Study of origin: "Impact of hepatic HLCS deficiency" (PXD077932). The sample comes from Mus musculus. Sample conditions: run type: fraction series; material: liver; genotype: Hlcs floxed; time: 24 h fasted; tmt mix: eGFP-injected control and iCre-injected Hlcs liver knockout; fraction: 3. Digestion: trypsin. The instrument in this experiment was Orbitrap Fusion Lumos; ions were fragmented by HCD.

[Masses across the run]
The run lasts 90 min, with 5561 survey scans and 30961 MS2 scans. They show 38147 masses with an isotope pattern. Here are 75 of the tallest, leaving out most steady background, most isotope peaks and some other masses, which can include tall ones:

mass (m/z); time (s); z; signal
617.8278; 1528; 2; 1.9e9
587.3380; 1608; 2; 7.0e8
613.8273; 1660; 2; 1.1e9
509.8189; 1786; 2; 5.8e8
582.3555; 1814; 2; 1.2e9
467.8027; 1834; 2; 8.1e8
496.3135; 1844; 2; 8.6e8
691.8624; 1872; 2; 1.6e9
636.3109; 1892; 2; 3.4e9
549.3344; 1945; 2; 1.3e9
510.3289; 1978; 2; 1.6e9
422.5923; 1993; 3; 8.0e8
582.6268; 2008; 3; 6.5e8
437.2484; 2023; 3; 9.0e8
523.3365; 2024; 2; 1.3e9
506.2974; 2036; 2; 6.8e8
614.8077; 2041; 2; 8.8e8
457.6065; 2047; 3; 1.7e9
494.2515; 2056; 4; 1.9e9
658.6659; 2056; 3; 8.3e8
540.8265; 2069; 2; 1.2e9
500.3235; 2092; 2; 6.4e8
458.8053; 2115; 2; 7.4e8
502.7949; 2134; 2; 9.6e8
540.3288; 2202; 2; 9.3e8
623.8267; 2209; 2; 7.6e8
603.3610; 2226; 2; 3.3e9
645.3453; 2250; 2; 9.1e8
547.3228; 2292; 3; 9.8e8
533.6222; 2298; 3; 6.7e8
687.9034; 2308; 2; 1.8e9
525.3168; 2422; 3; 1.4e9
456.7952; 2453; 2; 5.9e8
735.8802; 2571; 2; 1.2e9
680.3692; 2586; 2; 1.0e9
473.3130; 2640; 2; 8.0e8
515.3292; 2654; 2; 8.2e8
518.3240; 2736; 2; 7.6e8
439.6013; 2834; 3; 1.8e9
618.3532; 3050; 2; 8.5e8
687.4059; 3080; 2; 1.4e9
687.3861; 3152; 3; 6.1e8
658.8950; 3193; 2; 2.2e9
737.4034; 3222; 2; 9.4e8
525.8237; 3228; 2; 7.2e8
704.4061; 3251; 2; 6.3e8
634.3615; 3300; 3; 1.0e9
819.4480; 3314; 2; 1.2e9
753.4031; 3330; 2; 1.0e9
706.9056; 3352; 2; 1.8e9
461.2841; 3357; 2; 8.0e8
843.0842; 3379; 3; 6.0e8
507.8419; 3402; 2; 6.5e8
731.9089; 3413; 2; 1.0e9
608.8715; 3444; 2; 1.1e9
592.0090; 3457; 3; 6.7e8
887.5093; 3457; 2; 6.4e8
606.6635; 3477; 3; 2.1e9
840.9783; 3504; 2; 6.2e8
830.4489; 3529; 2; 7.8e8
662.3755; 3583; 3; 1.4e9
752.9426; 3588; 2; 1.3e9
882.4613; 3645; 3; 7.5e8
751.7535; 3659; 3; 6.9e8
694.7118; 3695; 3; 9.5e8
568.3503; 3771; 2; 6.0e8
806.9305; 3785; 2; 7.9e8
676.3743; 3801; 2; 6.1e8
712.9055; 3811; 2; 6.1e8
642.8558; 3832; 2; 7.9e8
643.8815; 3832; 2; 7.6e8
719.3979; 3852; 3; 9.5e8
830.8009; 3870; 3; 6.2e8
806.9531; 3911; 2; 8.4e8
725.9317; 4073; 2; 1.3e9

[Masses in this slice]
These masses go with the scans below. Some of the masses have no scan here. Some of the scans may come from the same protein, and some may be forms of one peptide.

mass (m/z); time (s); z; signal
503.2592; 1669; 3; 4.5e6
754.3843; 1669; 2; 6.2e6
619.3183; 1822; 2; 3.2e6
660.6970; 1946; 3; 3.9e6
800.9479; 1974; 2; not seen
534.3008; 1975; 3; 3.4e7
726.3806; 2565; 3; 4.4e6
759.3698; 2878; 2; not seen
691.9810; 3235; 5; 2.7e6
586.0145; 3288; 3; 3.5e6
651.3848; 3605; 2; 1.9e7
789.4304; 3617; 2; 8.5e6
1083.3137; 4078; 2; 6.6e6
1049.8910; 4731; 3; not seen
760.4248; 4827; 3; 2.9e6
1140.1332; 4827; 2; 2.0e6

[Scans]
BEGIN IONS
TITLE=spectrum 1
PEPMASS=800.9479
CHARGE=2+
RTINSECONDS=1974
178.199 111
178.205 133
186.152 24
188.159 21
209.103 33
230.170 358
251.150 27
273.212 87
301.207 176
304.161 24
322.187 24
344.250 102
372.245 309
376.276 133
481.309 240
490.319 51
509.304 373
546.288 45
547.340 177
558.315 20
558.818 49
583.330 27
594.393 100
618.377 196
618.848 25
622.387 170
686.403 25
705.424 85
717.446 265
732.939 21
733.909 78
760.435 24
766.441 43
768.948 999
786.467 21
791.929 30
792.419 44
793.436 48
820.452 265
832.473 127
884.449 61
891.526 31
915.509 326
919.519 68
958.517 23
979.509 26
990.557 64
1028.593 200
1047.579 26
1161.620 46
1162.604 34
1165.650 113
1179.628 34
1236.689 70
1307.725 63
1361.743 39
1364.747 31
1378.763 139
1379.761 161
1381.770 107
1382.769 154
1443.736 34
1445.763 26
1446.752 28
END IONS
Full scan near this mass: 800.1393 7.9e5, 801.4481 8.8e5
What it could be:
* [+229.1629]-AAHLM[+15.9949]DVAGNK[+229.1629], 99%
From: Acyl-CoA dehydrogenase family member 10 (Acad10, Q8K370)
Fragment ions: intact tag = 230.17, a1 = 273.21, b1 = 301.21, internal AHL = 322.19, a2 = 344.25, b2 = 372.25, y1 = 376.28, a3 = 481.31, y2 = 490.32, b3 = 509.30, y3 = 547.34, a4 = 594.39, y4 = 618.38, b4 = 622.39, b5-CH4SO = 705.42, y5 = 717.45, p-CH4SO++ = 768.95, b6-CH4SO = 820.45, y6 = 832.47, b6 = 884.45, y7-CH4SO = 915.51, b7-CH4SO = 919.52, y7 = 979.51, b8-CH4SO = 990.56, y8-CH4SO = 1028.59, b9-CH4SO = 1047.58, b10-CH4SO = 1161.62, y9-CH4SO = 1165.65, y10-CH4SO = 1236.69

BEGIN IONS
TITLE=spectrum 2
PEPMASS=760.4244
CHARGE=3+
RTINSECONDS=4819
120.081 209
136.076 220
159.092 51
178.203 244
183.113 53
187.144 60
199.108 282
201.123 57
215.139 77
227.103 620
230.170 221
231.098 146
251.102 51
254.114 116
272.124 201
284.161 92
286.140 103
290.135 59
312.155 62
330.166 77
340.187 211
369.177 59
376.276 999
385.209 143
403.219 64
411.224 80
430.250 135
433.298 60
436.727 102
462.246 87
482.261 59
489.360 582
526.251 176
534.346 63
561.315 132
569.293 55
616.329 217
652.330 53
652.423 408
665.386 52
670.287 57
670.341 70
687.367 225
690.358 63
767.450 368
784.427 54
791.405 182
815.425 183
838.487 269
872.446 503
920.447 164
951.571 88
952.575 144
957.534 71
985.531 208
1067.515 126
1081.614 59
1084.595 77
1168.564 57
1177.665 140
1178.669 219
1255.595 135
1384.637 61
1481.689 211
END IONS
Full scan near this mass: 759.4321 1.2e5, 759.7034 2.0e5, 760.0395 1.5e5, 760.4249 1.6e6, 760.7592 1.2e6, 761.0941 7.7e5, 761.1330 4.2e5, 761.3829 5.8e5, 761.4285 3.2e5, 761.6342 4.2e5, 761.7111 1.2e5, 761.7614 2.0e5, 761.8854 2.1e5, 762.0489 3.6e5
What it could be:
* TSTILGDITSIPELADYIK[+229.1629], 99%
From: Fermitin family homolog 2 (Fermt2, Q8CIB5)
Fragment ions: immonium Y = 136.08, intact tag = 230.17, b3-H2O = 272.12, internal LGD = 286.14, b3 = 290.14, internal DIT-H2O = 312.16, internal DIT = 330.17, internal IPE = 340.19, y1 = 376.28, b4-H2O = 385.21, b4 = 403.22, internal PELA = 411.22, y2 = 489.36, internal PELAD = 526.25, y3 = 652.42, b7-H2O = 670.34, y4 = 767.45, y5 = 838.49, y6 = 951.57, b11-H2O = 1084.60, y8 = 1177.67

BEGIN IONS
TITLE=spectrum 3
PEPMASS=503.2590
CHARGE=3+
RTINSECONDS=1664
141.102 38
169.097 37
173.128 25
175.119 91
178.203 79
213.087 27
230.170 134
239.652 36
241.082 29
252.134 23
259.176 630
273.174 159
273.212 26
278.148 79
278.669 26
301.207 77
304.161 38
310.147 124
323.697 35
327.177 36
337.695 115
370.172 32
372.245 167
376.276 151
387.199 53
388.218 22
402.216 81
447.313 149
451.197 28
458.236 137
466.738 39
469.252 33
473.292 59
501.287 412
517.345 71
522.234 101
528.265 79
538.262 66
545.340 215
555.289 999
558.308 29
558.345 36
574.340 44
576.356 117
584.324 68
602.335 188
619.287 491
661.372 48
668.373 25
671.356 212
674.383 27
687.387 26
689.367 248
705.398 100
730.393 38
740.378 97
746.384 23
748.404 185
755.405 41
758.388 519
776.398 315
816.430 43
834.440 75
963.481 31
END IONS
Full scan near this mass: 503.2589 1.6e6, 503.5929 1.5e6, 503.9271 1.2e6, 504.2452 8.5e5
What it could be:
* [+229.1629]-AAETSSIPAM[+15.9949]ER, 99%
From: Acyl-CoA dehydrogenase family member 10 (Acad10, Q8K370)
Fragment ions: internal PA-CO = 141.10, internal PA = 169.10, y1 = 175.12, intact tag = 230.17, a1 = 273.21, y5-CH4SO++ = 278.15, b1 = 301.21, y2 = 304.16, y5++ = 310.15, b2 = 372.25, y3-CH4SO = 387.20, y3 = 451.20, y4-CH4SO = 458.24, a3 = 473.29, b3 = 501.29, y4 = 522.23, y5-CH4SO = 555.29, a4 = 574.34, b4-H2O = 584.32, b4 = 602.34, y5 = 619.29, a5 = 661.37, y6-CH4SO = 668.37, b5-H2O = 671.36, b5 = 689.37, a6 = 748.40, y7-CH4SO = 755.41, b6-H2O = 758.39, b6 = 776.40

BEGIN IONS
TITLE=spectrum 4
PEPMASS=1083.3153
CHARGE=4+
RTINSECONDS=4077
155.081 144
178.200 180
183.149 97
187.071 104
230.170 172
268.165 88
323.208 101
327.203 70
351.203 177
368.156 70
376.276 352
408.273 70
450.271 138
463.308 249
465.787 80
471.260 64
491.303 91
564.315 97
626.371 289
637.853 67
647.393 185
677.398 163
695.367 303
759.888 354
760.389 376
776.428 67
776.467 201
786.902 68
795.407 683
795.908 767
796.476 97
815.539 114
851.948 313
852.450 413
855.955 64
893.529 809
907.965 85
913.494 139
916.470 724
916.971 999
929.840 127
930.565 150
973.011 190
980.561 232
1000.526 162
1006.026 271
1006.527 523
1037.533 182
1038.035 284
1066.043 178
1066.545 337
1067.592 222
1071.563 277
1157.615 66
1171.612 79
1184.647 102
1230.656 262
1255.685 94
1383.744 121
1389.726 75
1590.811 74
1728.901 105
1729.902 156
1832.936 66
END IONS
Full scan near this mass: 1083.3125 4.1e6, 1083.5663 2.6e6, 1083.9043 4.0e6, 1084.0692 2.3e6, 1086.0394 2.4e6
What it could be:
* [+229.1629]-K[+229.1629]LDDQSEDEALELEGPLIM[+15.9949]PGSGSIYSSPGLYSK[+229.1629] via the M+1 peak, 90%
* [+229.1629]-K[+229.1629]LDDQSEDEALELEGPLIMP[+15.9949]GSGSIYSSPGLYSK[+229.1629] via the M+1 peak, 5%
Too few site-determining ions to place the modification firmly.
From: Fermitin family homolog 2 (Fermt2, Q8CIB5)
Fragment ions (top candidate): internal GP = 155.08, internal EG = 187.07, intact tag = 230.17, internal GPL = 268.17, y1 = 376.28, b3++ = 408.27, y2 = 463.31, b4++ = 465.79, y3 = 626.37, b7++ = 637.85, b8++ = 695.37, b9++ = 759.89, b9++ isotope = 760.39, b10++ = 795.41, b10++ isotope = 795.91, y5 = 796.48, b3 = 815.54, b11++ = 851.95, b11++ isotope = 852.45, y15-H2O++ = 855.96, y6 = 893.53, b12++ = 916.47, b12++ isotope = 916.97, b4 = 930.57, b13++ = 973.01, y7 = 980.56, b14++ = 1037.53, b14++ isotope = 1038.04, b15++ = 1066.04, b15++ isotope = 1066.55, y8 = 1067.59, y9 = 1230.66, b8 = 1389.73, y15 = 1728.90, y15 isotope = 1729.90

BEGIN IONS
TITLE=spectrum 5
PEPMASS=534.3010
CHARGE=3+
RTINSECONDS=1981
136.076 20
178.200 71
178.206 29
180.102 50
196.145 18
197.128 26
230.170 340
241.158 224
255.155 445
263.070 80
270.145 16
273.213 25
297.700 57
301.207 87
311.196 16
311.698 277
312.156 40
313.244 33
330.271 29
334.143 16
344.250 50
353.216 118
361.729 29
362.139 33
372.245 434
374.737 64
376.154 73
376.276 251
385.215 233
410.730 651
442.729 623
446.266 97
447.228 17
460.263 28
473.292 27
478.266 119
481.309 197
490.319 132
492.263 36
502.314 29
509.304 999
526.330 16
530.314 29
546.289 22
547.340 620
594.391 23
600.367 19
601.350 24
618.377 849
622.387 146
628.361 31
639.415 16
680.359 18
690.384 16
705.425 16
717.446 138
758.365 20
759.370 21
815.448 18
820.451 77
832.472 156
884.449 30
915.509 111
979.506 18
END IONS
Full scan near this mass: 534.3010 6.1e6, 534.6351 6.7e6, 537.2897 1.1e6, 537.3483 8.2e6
Same neutral mass as scan 1, at another charge and at about the same time. Shared peaks include that scan's b6, y1, y2, y3, y4, y5, y6 and y7.
What it could be:
* [+229.1629]-AAHLM[+15.9949]DVAGNK[+229.1629], 99%
From: Acyl-CoA dehydrogenase family member 10 (Acad10, Q8K370)
Fragment ions: intact tag = 230.17, b3++ = 255.16, internal M[+15.9949]D = 263.07, a1 = 273.21, b1 = 301.21, b4++ = 311.70, a2 = 344.25, internal M[+15.9949]DV = 362.14, b2 = 372.25, internal LM[+15.9949]D = 376.15, y1 = 376.28, b5++ = 385.22, b6++ = 442.73, y2-NH3 = 473.29, a3 = 481.31, y2 = 490.32, b7++ = 492.26, b3 = 509.30, y3-NH3 = 530.31, y3 = 547.34, a4 = 594.39, y4-H2O = 600.37, y4-NH3 = 601.35, y4 = 618.38, b4 = 622.39, b5-CH4SO = 705.43, y5 = 717.45, y6-NH3 = 815.45, b6-CH4SO = 820.45, y6 = 832.47, b6 = 884.45, y7-CH4SO = 915.51, y7 = 979.51

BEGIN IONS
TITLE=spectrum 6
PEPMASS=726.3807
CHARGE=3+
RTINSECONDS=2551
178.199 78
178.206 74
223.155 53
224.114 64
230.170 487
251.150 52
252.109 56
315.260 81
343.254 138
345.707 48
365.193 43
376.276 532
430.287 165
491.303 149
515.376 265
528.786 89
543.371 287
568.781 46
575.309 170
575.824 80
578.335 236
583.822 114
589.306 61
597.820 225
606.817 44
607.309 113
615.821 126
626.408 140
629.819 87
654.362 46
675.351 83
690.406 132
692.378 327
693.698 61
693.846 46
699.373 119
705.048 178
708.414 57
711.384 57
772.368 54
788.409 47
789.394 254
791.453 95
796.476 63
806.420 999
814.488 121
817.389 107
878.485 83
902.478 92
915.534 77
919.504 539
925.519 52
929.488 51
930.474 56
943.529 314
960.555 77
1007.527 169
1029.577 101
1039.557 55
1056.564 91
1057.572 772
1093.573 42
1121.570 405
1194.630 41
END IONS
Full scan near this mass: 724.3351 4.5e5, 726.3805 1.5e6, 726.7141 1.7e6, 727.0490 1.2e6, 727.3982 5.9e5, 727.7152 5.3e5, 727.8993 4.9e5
What it could be:
* [+229.1629]-LSIM[+15.9949]TSENHLNNSDK[+229.1629], 99%
From: Fermitin family homolog 2 (Fermt2, Q8CIB5)
Fragment ions: internal HL-CO = 223.16, internal NH-CO = 224.11, intact tag = 230.17, internal HL = 251.15, internal NH = 252.11, a1 = 315.26, b1 = 343.25, internal NHL = 365.19, y1 = 376.28, b2 = 430.29, y2 = 491.30, a3 = 515.38, y7++ = 528.79, b3 = 543.37, y3 = 578.34, b4-CH4SO = 626.41, b9++ = 629.82, y4-NH3 = 675.35, b4 = 690.41, y4 = 692.38, y10++ = 693.85, p-CH4SO+++ = 705.05, y5-H2O = 788.41, y5-NH3 = 789.39, b5 = 791.45, y5 = 806.42, b6-CH4SO = 814.49, b6 = 878.49, y6-NH3 = 902.48, y6 = 919.50, b7-CH4SO = 943.53, b7 = 1007.53, y7 = 1056.56, b8-CH4SO = 1057.57, a8 = 1093.57, b8 = 1121.57, b9-CH4SO = 1194.63

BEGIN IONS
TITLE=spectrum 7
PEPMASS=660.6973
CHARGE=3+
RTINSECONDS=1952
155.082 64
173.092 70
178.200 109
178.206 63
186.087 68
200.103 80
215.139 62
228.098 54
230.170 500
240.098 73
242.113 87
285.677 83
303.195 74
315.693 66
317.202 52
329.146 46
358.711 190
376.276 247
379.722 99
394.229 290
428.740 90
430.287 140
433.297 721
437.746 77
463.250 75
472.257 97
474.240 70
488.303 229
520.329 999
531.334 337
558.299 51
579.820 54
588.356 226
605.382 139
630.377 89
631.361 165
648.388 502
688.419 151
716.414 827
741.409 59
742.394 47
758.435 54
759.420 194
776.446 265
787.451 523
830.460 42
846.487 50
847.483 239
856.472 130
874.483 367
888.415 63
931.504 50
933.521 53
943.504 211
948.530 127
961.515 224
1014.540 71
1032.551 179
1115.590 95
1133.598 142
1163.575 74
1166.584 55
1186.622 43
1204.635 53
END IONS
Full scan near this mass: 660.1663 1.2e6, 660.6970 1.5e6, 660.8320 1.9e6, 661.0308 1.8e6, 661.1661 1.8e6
What it could be:
* [+229.1629]-SLTGQASSATAQQSGK[+229.1629], 99%
From: Acyl-CoA dehydrogenase family member 10 (Acad10, Q8K370)
Fragment ions: internal AT-H2O = 155.08, internal AT = 173.09, internal GQ = 186.09, internal QA = 200.10, internal LT = 215.14, intact tag = 230.17, y4-H2O++ = 315.69, b1 = 317.20, y1 = 376.28, y5-H2O++ = 379.72, b2 = 430.29, y2 = 433.30, y3 = 520.33, b3 = 531.33, b4 = 588.36, y4-H2O = 630.38, y4-NH3 = 631.36, y4 = 648.39, a5 = 688.42, b5 = 716.41, y5-H2O = 758.44, y5-NH3 = 759.42, y5 = 776.45, b6 = 787.45, y6-NH3 = 830.46, a7 = 846.49, y6 = 847.48, b7-H2O = 856.47, b7 = 874.48, y7-NH3 = 931.50, a8 = 933.52, b8-H2O = 943.50, y7 = 948.53, b8 = 961.52, b9-H2O = 1014.54, b9 = 1032.55, b10-H2O = 1115.59, b10 = 1133.60, b11-H2O = 1186.62, b11 = 1204.64

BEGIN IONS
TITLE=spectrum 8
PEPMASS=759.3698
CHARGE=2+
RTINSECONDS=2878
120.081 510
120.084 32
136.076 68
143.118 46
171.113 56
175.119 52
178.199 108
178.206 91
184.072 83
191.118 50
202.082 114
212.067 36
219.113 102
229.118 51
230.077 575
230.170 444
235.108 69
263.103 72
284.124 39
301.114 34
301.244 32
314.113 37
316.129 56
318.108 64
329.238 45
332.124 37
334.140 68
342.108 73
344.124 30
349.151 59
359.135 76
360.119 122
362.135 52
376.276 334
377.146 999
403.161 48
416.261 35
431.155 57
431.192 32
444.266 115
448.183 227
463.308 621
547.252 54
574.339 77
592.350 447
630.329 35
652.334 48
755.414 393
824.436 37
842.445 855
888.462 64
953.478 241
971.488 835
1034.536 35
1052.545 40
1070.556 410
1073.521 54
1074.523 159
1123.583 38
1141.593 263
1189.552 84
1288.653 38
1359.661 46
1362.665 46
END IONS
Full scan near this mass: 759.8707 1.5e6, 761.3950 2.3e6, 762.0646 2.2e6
What it could be:
* NDFAVESYESK[+229.1629], 99%
From: Protein Niban 1 (Niban1, Q3UW53)
Fragment ions: immonium F = 120.08, immonium Y = 136.08, internal AV-CO = 143.12, internal AV = 171.11, internal FA-CO = 191.12, a2 = 202.08, b2-H2O = 212.07, internal FA = 219.11, internal VE = 229.12, b2 = 230.08, intact tag = 230.17, internal DF-CO = 235.11, internal DF = 263.10, internal DFA = 334.14, a3 = 349.15, b3-H2O = 359.14, b3-NH3 = 360.12, y1 = 376.28, b3 = 377.15, b4-NH3 = 431.16, b4 = 448.18, y2 = 463.31, b5 = 547.25, y3-H2O = 574.34, y3 = 592.35, y4 = 755.41, y5-H2O = 824.44, y5 = 842.45, y6-H2O = 953.48, y6 = 971.49, y7-H2O = 1052.55, y7 = 1070.56, y8-H2O = 1123.58, y8 = 1141.59, y9 = 1288.65

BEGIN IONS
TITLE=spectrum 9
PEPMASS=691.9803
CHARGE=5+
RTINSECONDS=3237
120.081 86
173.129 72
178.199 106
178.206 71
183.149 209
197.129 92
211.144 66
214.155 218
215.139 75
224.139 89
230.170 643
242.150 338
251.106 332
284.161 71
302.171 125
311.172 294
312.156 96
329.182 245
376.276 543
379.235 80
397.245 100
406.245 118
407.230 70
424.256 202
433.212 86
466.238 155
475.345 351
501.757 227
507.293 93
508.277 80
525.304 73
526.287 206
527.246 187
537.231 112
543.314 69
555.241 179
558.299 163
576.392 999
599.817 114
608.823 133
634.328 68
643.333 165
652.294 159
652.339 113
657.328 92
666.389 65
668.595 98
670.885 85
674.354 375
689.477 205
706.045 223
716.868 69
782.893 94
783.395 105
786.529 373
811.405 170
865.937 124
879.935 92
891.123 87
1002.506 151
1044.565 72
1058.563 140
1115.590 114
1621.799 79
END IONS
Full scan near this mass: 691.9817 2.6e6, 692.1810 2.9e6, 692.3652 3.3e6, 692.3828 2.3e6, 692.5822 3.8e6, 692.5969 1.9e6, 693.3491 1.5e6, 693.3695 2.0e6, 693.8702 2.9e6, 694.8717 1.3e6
What it could be:
* [+229.1629]-RSEAEEAITSFNGHK[+229.1629]PPGSSEPITVK[+229.1629], 99%
From: ELAV-like protein 1 (Elavl1, P70372)
Fragment ions: immonium F = 120.08, internal PI-CO = 183.15, internal IT-H2O = 197.13, internal PI = 211.14, internal IT = 215.14, intact tag = 230.17, internal ITS-H2O = 284.16, internal ITS = 302.17, y1 = 376.28, b6++ = 466.24, y2 = 475.35, b7++ = 501.76, internal PPGSSE = 555.24, b8++ = 558.30, y3 = 576.39, b9-H2O++ = 599.82, b9++ = 608.82, b10-H2O++ = 643.33, b10++ = 652.34, internal NGHK[+229.1629] = 666.39, y11++ = 670.89, y4 = 689.48, b15+++ = 706.05, b11-H2O++ = 716.87, b12++ = 782.89, b12++ isotope = 783.40, y5 = 786.53, b13++ = 811.41, b14++ = 879.94, b7 = 1002.51, b15++ = 1058.56, b8 = 1115.59, b13 = 1621.80

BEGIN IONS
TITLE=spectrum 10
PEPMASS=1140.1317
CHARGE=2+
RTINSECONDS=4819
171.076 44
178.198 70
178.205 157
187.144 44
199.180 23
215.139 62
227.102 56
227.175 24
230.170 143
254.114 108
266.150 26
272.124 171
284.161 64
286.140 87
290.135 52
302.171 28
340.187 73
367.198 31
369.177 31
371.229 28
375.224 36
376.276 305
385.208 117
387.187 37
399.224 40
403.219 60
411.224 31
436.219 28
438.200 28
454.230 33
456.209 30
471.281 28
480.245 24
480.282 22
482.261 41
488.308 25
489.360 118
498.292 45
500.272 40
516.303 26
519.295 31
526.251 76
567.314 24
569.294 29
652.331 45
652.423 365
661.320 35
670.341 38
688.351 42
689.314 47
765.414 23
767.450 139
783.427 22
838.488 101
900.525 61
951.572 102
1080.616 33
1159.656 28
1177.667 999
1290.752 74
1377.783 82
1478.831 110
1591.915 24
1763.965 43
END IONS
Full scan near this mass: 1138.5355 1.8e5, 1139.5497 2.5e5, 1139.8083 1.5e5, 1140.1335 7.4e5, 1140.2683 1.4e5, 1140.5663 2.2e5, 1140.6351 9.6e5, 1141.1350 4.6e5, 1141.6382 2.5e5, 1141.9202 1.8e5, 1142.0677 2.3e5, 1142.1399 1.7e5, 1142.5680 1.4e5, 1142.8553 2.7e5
Same neutral mass as scan 2, at another charge and at about the same time. Shared peaks include scan 2's b4, y1, y2, y3, y4, y5, y6 and y8.
What it could be:
* TSTILGDITSIPELADYIK[+229.1629], 99%
From: Fermitin family homolog 2 (Fermt2, Q8CIB5)
Fragment ions: b2-H2O = 171.08, internal TI-CO = 187.14, internal IL-CO = 199.18, internal TI = 215.14, internal PE = 227.10, internal IL = 227.18, intact tag = 230.17, b3-H2O = 272.12, internal STI-H2O = 284.16, internal LGD = 286.14, b3 = 290.14, internal STI = 302.17, internal IPE = 340.19, a4 = 375.22, y1 = 376.28, b4-H2O = 385.21, internal GDIT = 387.19, internal ILGD = 399.22, b4 = 403.22, internal PELA = 411.22, a5 = 488.31, y2 = 489.36, b5-H2O = 498.29, b5 = 516.30, internal PELAD = 526.25, y3 = 652.42, b7-H2O = 670.34, b7 = 688.35, internal PELADY = 689.31, y4 = 767.45, b8-H2O = 783.43, y5 = 838.49, y6 = 951.57, y7 = 1080.62, y8-H2O = 1159.66, y8 = 1177.67, y9 = 1290.75, y10 = 1377.78, y11 = 1478.83, y12 = 1591.92, y14 = 1763.97

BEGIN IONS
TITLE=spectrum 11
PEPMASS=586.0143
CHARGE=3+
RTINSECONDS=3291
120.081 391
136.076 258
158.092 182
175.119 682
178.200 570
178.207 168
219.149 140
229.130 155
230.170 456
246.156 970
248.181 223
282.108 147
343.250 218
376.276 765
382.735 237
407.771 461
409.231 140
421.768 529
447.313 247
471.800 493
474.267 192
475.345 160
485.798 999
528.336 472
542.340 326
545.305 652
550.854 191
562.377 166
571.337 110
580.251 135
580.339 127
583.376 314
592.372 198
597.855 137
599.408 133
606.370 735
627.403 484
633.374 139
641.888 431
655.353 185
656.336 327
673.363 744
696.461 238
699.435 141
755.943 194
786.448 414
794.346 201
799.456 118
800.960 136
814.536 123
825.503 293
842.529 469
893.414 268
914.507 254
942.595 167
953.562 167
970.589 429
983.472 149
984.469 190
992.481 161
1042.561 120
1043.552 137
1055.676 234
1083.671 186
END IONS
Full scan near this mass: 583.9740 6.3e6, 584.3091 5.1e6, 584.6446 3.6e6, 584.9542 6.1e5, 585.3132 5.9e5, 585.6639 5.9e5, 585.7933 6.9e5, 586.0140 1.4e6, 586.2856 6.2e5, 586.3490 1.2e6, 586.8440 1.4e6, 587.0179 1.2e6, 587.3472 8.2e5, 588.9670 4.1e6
What it could be:
* [+229.1629]-RLTLEQLQAVEAR, 99%
From: U8 snoRNA-decapping enzyme (Nudt16, Q6P3D0)
Fragment ions: y1-NH3 = 158.09, y1 = 175.12, y2-NH3 = 229.13, intact tag = 230.17, y2 = 246.16, b5++ = 421.77, y4 = 474.27, b6++ = 485.80, b7++ = 542.34, y5 = 545.31, p-NH3+++ = 580.34, b3-NH3 = 583.38, b8-NH3++ = 597.86, b8++ = 606.37, b9-NH3++ = 633.37, b9++ = 641.89, y6-H2O = 655.35, y6-NH3 = 656.34, y6 = 673.36, b4-NH3 = 696.46, b11++ = 755.94, y7 = 786.45, a5 = 814.54, b5-NH3 = 825.50, b5 = 842.53, y8 = 914.51, a6 = 942.60, b6-NH3 = 953.56, b6 = 970.59, y9 = 1043.55, a7 = 1055.68, b7 = 1083.67

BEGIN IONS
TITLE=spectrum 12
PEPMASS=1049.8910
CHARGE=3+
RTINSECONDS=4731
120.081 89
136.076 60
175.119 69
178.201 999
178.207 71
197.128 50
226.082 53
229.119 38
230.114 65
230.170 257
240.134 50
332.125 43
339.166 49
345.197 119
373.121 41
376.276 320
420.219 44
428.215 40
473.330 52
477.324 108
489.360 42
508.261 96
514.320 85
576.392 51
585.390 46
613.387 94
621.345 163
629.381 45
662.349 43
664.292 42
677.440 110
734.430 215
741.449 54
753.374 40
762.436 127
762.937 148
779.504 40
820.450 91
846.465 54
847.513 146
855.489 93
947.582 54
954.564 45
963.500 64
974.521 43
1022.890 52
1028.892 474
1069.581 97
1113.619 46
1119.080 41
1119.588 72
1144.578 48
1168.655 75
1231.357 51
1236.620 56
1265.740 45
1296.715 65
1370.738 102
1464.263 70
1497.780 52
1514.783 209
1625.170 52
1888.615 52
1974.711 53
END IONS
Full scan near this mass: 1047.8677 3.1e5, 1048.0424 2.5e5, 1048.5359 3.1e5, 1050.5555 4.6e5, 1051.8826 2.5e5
What it could be:
* [+229.1629]-DYLLLVM[+15.9949]EATDDGRLLEYDTVTK[+229.1629], 99%
From: Adipocyte plasma membrane-associated protein (Apmap, Q9D7N9)
Fragment ions: immonium Y = 136.08, intact tag = 230.17, b1 = 345.20, y1 = 376.28, y2 = 477.32, b2 = 508.26, y3 = 576.39, b3 = 621.35, y4 = 677.44, b4 = 734.43, y11++ = 762.44, y11++ isotope = 762.94, b5 = 847.51, y15++ = 963.50

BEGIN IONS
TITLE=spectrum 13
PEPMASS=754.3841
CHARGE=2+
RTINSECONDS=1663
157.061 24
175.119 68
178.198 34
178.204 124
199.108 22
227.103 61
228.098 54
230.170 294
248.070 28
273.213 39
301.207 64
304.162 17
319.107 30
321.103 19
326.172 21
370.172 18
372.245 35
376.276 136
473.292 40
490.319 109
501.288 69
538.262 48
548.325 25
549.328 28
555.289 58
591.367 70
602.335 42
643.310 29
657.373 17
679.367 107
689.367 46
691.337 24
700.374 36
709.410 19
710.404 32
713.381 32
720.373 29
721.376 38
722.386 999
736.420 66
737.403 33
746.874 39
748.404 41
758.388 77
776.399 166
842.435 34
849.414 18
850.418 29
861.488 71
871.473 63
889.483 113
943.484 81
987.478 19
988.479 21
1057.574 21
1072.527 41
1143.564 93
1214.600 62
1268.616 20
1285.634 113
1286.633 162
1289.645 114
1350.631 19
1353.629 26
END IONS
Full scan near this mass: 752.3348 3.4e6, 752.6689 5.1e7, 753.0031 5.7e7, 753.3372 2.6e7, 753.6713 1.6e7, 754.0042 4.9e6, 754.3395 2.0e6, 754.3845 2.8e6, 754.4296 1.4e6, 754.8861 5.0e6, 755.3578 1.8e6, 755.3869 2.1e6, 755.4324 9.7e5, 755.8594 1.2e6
The same neutral mass as scan 3, at another charge and at about the same time. The peaks in common include scan 3's b1, b2, b3, b4, b5, b6, y1 and y2.
What it could be:
* [+229.1629]-AAETSSIPAM[+15.9949]ER, 99%
From: Acyl-CoA dehydrogenase family member 10 (Acad10, Q8K370)
Fragment ions: y1 = 175.12, intact tag = 230.17, a1 = 273.21, b1 = 301.21, y2 = 304.16, b2 = 372.25, a3 = 473.29, b3 = 501.29, y5-CH4SO = 555.29, b4 = 602.34, b5 = 689.37, p-CH4SO++ = 722.39, a6 = 748.40, b6-H2O = 758.39, b6 = 776.40, y8-CH4SO = 842.44, a7 = 861.49, b7-H2O = 871.47, b7 = 889.48, y9-CH4SO = 943.48, b9 = 1057.57, y10-CH4SO = 1072.53, y11-CH4SO = 1143.56

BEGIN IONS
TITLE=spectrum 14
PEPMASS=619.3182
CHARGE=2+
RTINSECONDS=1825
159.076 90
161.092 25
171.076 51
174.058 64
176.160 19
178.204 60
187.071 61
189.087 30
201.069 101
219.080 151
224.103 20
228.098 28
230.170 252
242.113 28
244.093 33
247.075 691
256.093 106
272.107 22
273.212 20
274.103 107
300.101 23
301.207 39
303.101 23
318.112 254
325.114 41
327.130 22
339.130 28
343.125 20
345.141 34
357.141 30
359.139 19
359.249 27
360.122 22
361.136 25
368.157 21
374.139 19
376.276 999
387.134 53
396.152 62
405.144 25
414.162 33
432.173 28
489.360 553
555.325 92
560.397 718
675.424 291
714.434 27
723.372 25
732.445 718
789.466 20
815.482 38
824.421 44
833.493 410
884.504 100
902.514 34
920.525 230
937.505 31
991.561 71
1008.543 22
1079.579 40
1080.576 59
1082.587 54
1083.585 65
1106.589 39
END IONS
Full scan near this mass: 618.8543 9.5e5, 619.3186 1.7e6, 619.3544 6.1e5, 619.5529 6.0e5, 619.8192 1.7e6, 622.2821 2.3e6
What it could be:
* MDASTGDAIK[+229.1629], 99%
From: Fermitin family homolog 2 (Fermt2, Q8CIB5)
Fragment ions: internal AS = 159.08, internal ST-CO = 161.09, internal ST-H2O = 171.08, internal DA = 187.07, internal ST = 189.09, a2 = 219.08, intact tag = 230.17, internal GDA = 244.09, b2 = 247.08, internal DAS-H2O = 256.09, internal DAS = 274.10, b3-H2O = 300.10, b3 = 318.11, internal TGDA = 345.14, y1-NH3 = 359.25, internal STGD = 361.14, y1 = 376.28, b4-H2O = 387.13, b4 = 405.14, y2 = 489.36, y3 = 560.40, y4 = 675.42, y5-H2O = 714.43, y5 = 732.45, y6-H2O = 815.48, y6 = 833.49, y7-H2O = 902.51, y7 = 920.53, y8 = 991.56, y9 = 1106.59

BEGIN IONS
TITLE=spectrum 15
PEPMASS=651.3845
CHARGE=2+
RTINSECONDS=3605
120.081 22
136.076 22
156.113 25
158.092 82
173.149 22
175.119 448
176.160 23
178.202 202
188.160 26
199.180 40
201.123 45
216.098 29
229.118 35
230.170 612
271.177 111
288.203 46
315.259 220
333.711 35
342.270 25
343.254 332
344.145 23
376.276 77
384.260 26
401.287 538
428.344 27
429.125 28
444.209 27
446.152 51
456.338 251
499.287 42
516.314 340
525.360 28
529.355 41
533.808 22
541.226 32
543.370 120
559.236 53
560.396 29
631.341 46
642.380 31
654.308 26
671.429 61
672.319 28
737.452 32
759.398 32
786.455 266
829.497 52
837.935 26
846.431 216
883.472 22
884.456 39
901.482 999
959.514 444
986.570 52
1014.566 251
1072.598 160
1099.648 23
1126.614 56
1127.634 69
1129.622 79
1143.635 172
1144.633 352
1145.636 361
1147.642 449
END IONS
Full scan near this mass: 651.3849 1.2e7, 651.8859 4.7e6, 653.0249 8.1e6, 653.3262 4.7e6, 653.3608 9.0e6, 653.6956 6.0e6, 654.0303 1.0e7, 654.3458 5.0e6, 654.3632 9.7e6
What it could be:
* [+229.1629]-ILSQDDLLR, 99%
From: Solute carrier family 22, member 30 (Slc22a30, Q96LX3) (or a close relative)
Fragment ions: y1-NH3 = 158.09, y1 = 175.12, internal LS = 201.12, internal SQ = 216.10, internal DL = 229.12, intact tag = 230.17, y2-NH3 = 271.18, y2 = 288.20, a1 = 315.26, b1 = 343.25, internal DDL = 344.15, y3-NH3 = 384.26, y3 = 401.29, a2 = 428.34, internal LSQD = 444.21, internal SQDD = 446.15, b2 = 456.34, y4-NH3 = 499.29, y4 = 516.31, b3-H2O = 525.36, b3 = 543.37, y5 = 631.34, p-H2O++ = 642.38, b4 = 671.43, y6 = 759.40, b5 = 786.46, y7 = 846.43, b6-H2O = 883.47, b6-NH3 = 884.46, b6 = 901.48, y8 = 959.51, a7 = 986.57, b7 = 1014.57

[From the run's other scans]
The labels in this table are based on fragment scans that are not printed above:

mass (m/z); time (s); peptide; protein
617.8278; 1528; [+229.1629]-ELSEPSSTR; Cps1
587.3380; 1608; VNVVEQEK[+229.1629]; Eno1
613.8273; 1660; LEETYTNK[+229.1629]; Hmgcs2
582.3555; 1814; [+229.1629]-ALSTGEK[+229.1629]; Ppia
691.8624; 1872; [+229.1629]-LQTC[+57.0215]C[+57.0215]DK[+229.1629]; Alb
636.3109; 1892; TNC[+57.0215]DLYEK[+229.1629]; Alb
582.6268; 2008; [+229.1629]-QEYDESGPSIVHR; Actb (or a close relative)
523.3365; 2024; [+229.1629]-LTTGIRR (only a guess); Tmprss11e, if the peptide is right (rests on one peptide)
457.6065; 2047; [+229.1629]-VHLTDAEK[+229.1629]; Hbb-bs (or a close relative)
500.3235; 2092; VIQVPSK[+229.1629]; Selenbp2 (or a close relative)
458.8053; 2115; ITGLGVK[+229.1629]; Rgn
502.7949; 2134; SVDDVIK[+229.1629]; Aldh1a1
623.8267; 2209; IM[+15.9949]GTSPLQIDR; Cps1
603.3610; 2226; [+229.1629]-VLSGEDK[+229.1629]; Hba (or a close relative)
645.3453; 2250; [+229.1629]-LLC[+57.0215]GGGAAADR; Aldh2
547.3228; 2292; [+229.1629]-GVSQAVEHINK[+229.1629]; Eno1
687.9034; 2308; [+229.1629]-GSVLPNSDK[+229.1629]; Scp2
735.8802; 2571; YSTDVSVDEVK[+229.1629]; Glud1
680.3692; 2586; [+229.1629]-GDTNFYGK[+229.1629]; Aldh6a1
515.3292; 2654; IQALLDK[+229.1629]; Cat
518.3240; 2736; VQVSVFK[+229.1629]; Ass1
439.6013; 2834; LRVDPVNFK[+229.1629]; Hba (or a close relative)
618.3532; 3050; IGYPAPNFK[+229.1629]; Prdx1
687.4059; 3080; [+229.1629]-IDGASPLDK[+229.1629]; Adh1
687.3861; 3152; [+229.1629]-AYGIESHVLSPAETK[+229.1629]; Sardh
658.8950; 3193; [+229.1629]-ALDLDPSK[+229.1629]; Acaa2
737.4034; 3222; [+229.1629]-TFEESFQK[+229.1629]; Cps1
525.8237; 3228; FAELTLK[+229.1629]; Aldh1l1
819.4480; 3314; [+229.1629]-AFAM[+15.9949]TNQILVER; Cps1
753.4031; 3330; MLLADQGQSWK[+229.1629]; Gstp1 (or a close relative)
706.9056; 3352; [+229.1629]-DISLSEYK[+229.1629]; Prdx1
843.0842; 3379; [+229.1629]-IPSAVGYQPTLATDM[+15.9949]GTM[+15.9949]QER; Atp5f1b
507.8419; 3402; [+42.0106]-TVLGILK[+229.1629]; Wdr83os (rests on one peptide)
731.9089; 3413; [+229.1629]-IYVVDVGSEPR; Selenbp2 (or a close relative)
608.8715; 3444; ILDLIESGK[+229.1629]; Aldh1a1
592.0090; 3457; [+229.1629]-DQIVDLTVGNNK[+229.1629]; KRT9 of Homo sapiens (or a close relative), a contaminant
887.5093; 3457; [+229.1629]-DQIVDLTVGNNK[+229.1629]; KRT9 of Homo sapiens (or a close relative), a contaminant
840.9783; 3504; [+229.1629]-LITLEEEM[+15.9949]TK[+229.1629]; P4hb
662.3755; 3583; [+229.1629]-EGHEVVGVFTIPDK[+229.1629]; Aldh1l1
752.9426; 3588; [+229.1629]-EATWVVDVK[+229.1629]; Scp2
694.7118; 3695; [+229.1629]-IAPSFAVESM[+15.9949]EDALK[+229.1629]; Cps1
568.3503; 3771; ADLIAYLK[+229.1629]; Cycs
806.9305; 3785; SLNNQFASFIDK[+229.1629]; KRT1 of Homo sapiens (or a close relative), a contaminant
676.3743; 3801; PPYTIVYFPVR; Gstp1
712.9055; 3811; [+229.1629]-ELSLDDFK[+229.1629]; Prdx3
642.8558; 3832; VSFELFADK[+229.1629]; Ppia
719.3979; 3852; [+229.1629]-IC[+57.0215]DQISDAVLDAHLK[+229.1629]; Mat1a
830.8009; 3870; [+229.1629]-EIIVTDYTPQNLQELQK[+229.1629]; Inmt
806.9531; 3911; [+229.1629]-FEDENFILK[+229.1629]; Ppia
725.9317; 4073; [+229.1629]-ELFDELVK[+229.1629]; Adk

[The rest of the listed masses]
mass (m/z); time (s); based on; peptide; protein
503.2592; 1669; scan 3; [+229.1629]-AAETSSIPAM[+15.9949]ER; Acad10
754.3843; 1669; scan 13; [+229.1629]-AAETSSIPAM[+15.9949]ER; Acad10
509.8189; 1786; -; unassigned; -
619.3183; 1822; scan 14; MDASTGDAIK[+229.1629]; Fermt2
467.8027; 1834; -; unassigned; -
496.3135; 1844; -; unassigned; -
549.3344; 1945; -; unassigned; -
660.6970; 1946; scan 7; [+229.1629]-SLTGQASSATAQQSGK[+229.1629]; Acad10
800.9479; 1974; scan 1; [+229.1629]-AAHLM[+15.9949]DVAGNK[+229.1629]; Acad10
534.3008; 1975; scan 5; [+229.1629]-AAHLM[+15.9949]DVAGNK[+229.1629]; Acad10
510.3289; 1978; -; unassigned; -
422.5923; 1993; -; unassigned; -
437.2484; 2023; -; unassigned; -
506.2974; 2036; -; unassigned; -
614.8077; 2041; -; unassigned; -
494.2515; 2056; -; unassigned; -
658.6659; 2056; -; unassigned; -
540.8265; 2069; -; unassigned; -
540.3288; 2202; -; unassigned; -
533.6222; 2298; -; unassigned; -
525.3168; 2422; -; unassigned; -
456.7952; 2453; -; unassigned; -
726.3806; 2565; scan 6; [+229.1629]-LSIM[+15.9949]TSENHLNNSDK[+229.1629]; Fermt2
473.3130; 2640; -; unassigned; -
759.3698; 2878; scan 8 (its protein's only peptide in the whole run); NDFAVESYESK[+229.1629]; Niban1 (rests on one peptide)
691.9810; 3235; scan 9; [+229.1629]-RSEAEEAITSFNGHK[+229.1629]PPGSSEPITVK[+229.1629]; Elavl1
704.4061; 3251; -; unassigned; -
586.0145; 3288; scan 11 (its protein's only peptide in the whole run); [+229.1629]-RLTLEQLQAVEAR; Nudt16 (rests on one peptide)
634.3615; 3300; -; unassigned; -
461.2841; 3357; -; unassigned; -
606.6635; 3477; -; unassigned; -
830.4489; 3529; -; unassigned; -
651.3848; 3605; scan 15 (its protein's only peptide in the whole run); [+229.1629]-ILSQDDLLR; Slc22a30 (or a close relative) (rests on one peptide)
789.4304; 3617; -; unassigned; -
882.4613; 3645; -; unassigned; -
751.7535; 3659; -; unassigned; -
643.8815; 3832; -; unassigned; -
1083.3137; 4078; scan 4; [+229.1629]-K[+229.1629]LDDQSEDEALELEGPLIM[+15.9949]PGSGSIYSSPGLYSK[+229.1629] via the M+1 peak (site uncertain); Fermt2
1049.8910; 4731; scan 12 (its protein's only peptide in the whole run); [+229.1629]-DYLLLVM[+15.9949]EATDDGRLLEYDTVTK[+229.1629]; Apmap (rests on one peptide)
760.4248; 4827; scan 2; TSTILGDITSIPELADYIK[+229.1629]; Fermt2
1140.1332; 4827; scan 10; TSTILGDITSIPELADYIK[+229.1629]; Fermt2

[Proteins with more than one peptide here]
- Scans 1, 3, 5, 7 and 13: 3 peptides of Acyl-CoA dehydrogenase family member 10 (Acad10, Q8K370). These scans cover residues 431-442, 569-584 and 977-987 of its 1069 residues.
- Scans 2, 4, 6, 10 and 14: 4 peptides of Fermitin family homolog 2 (Fermt2, Q8CIB5). These scans cover residues 154-187, 327-341, 362-380 and 596-605 of its 680 residues.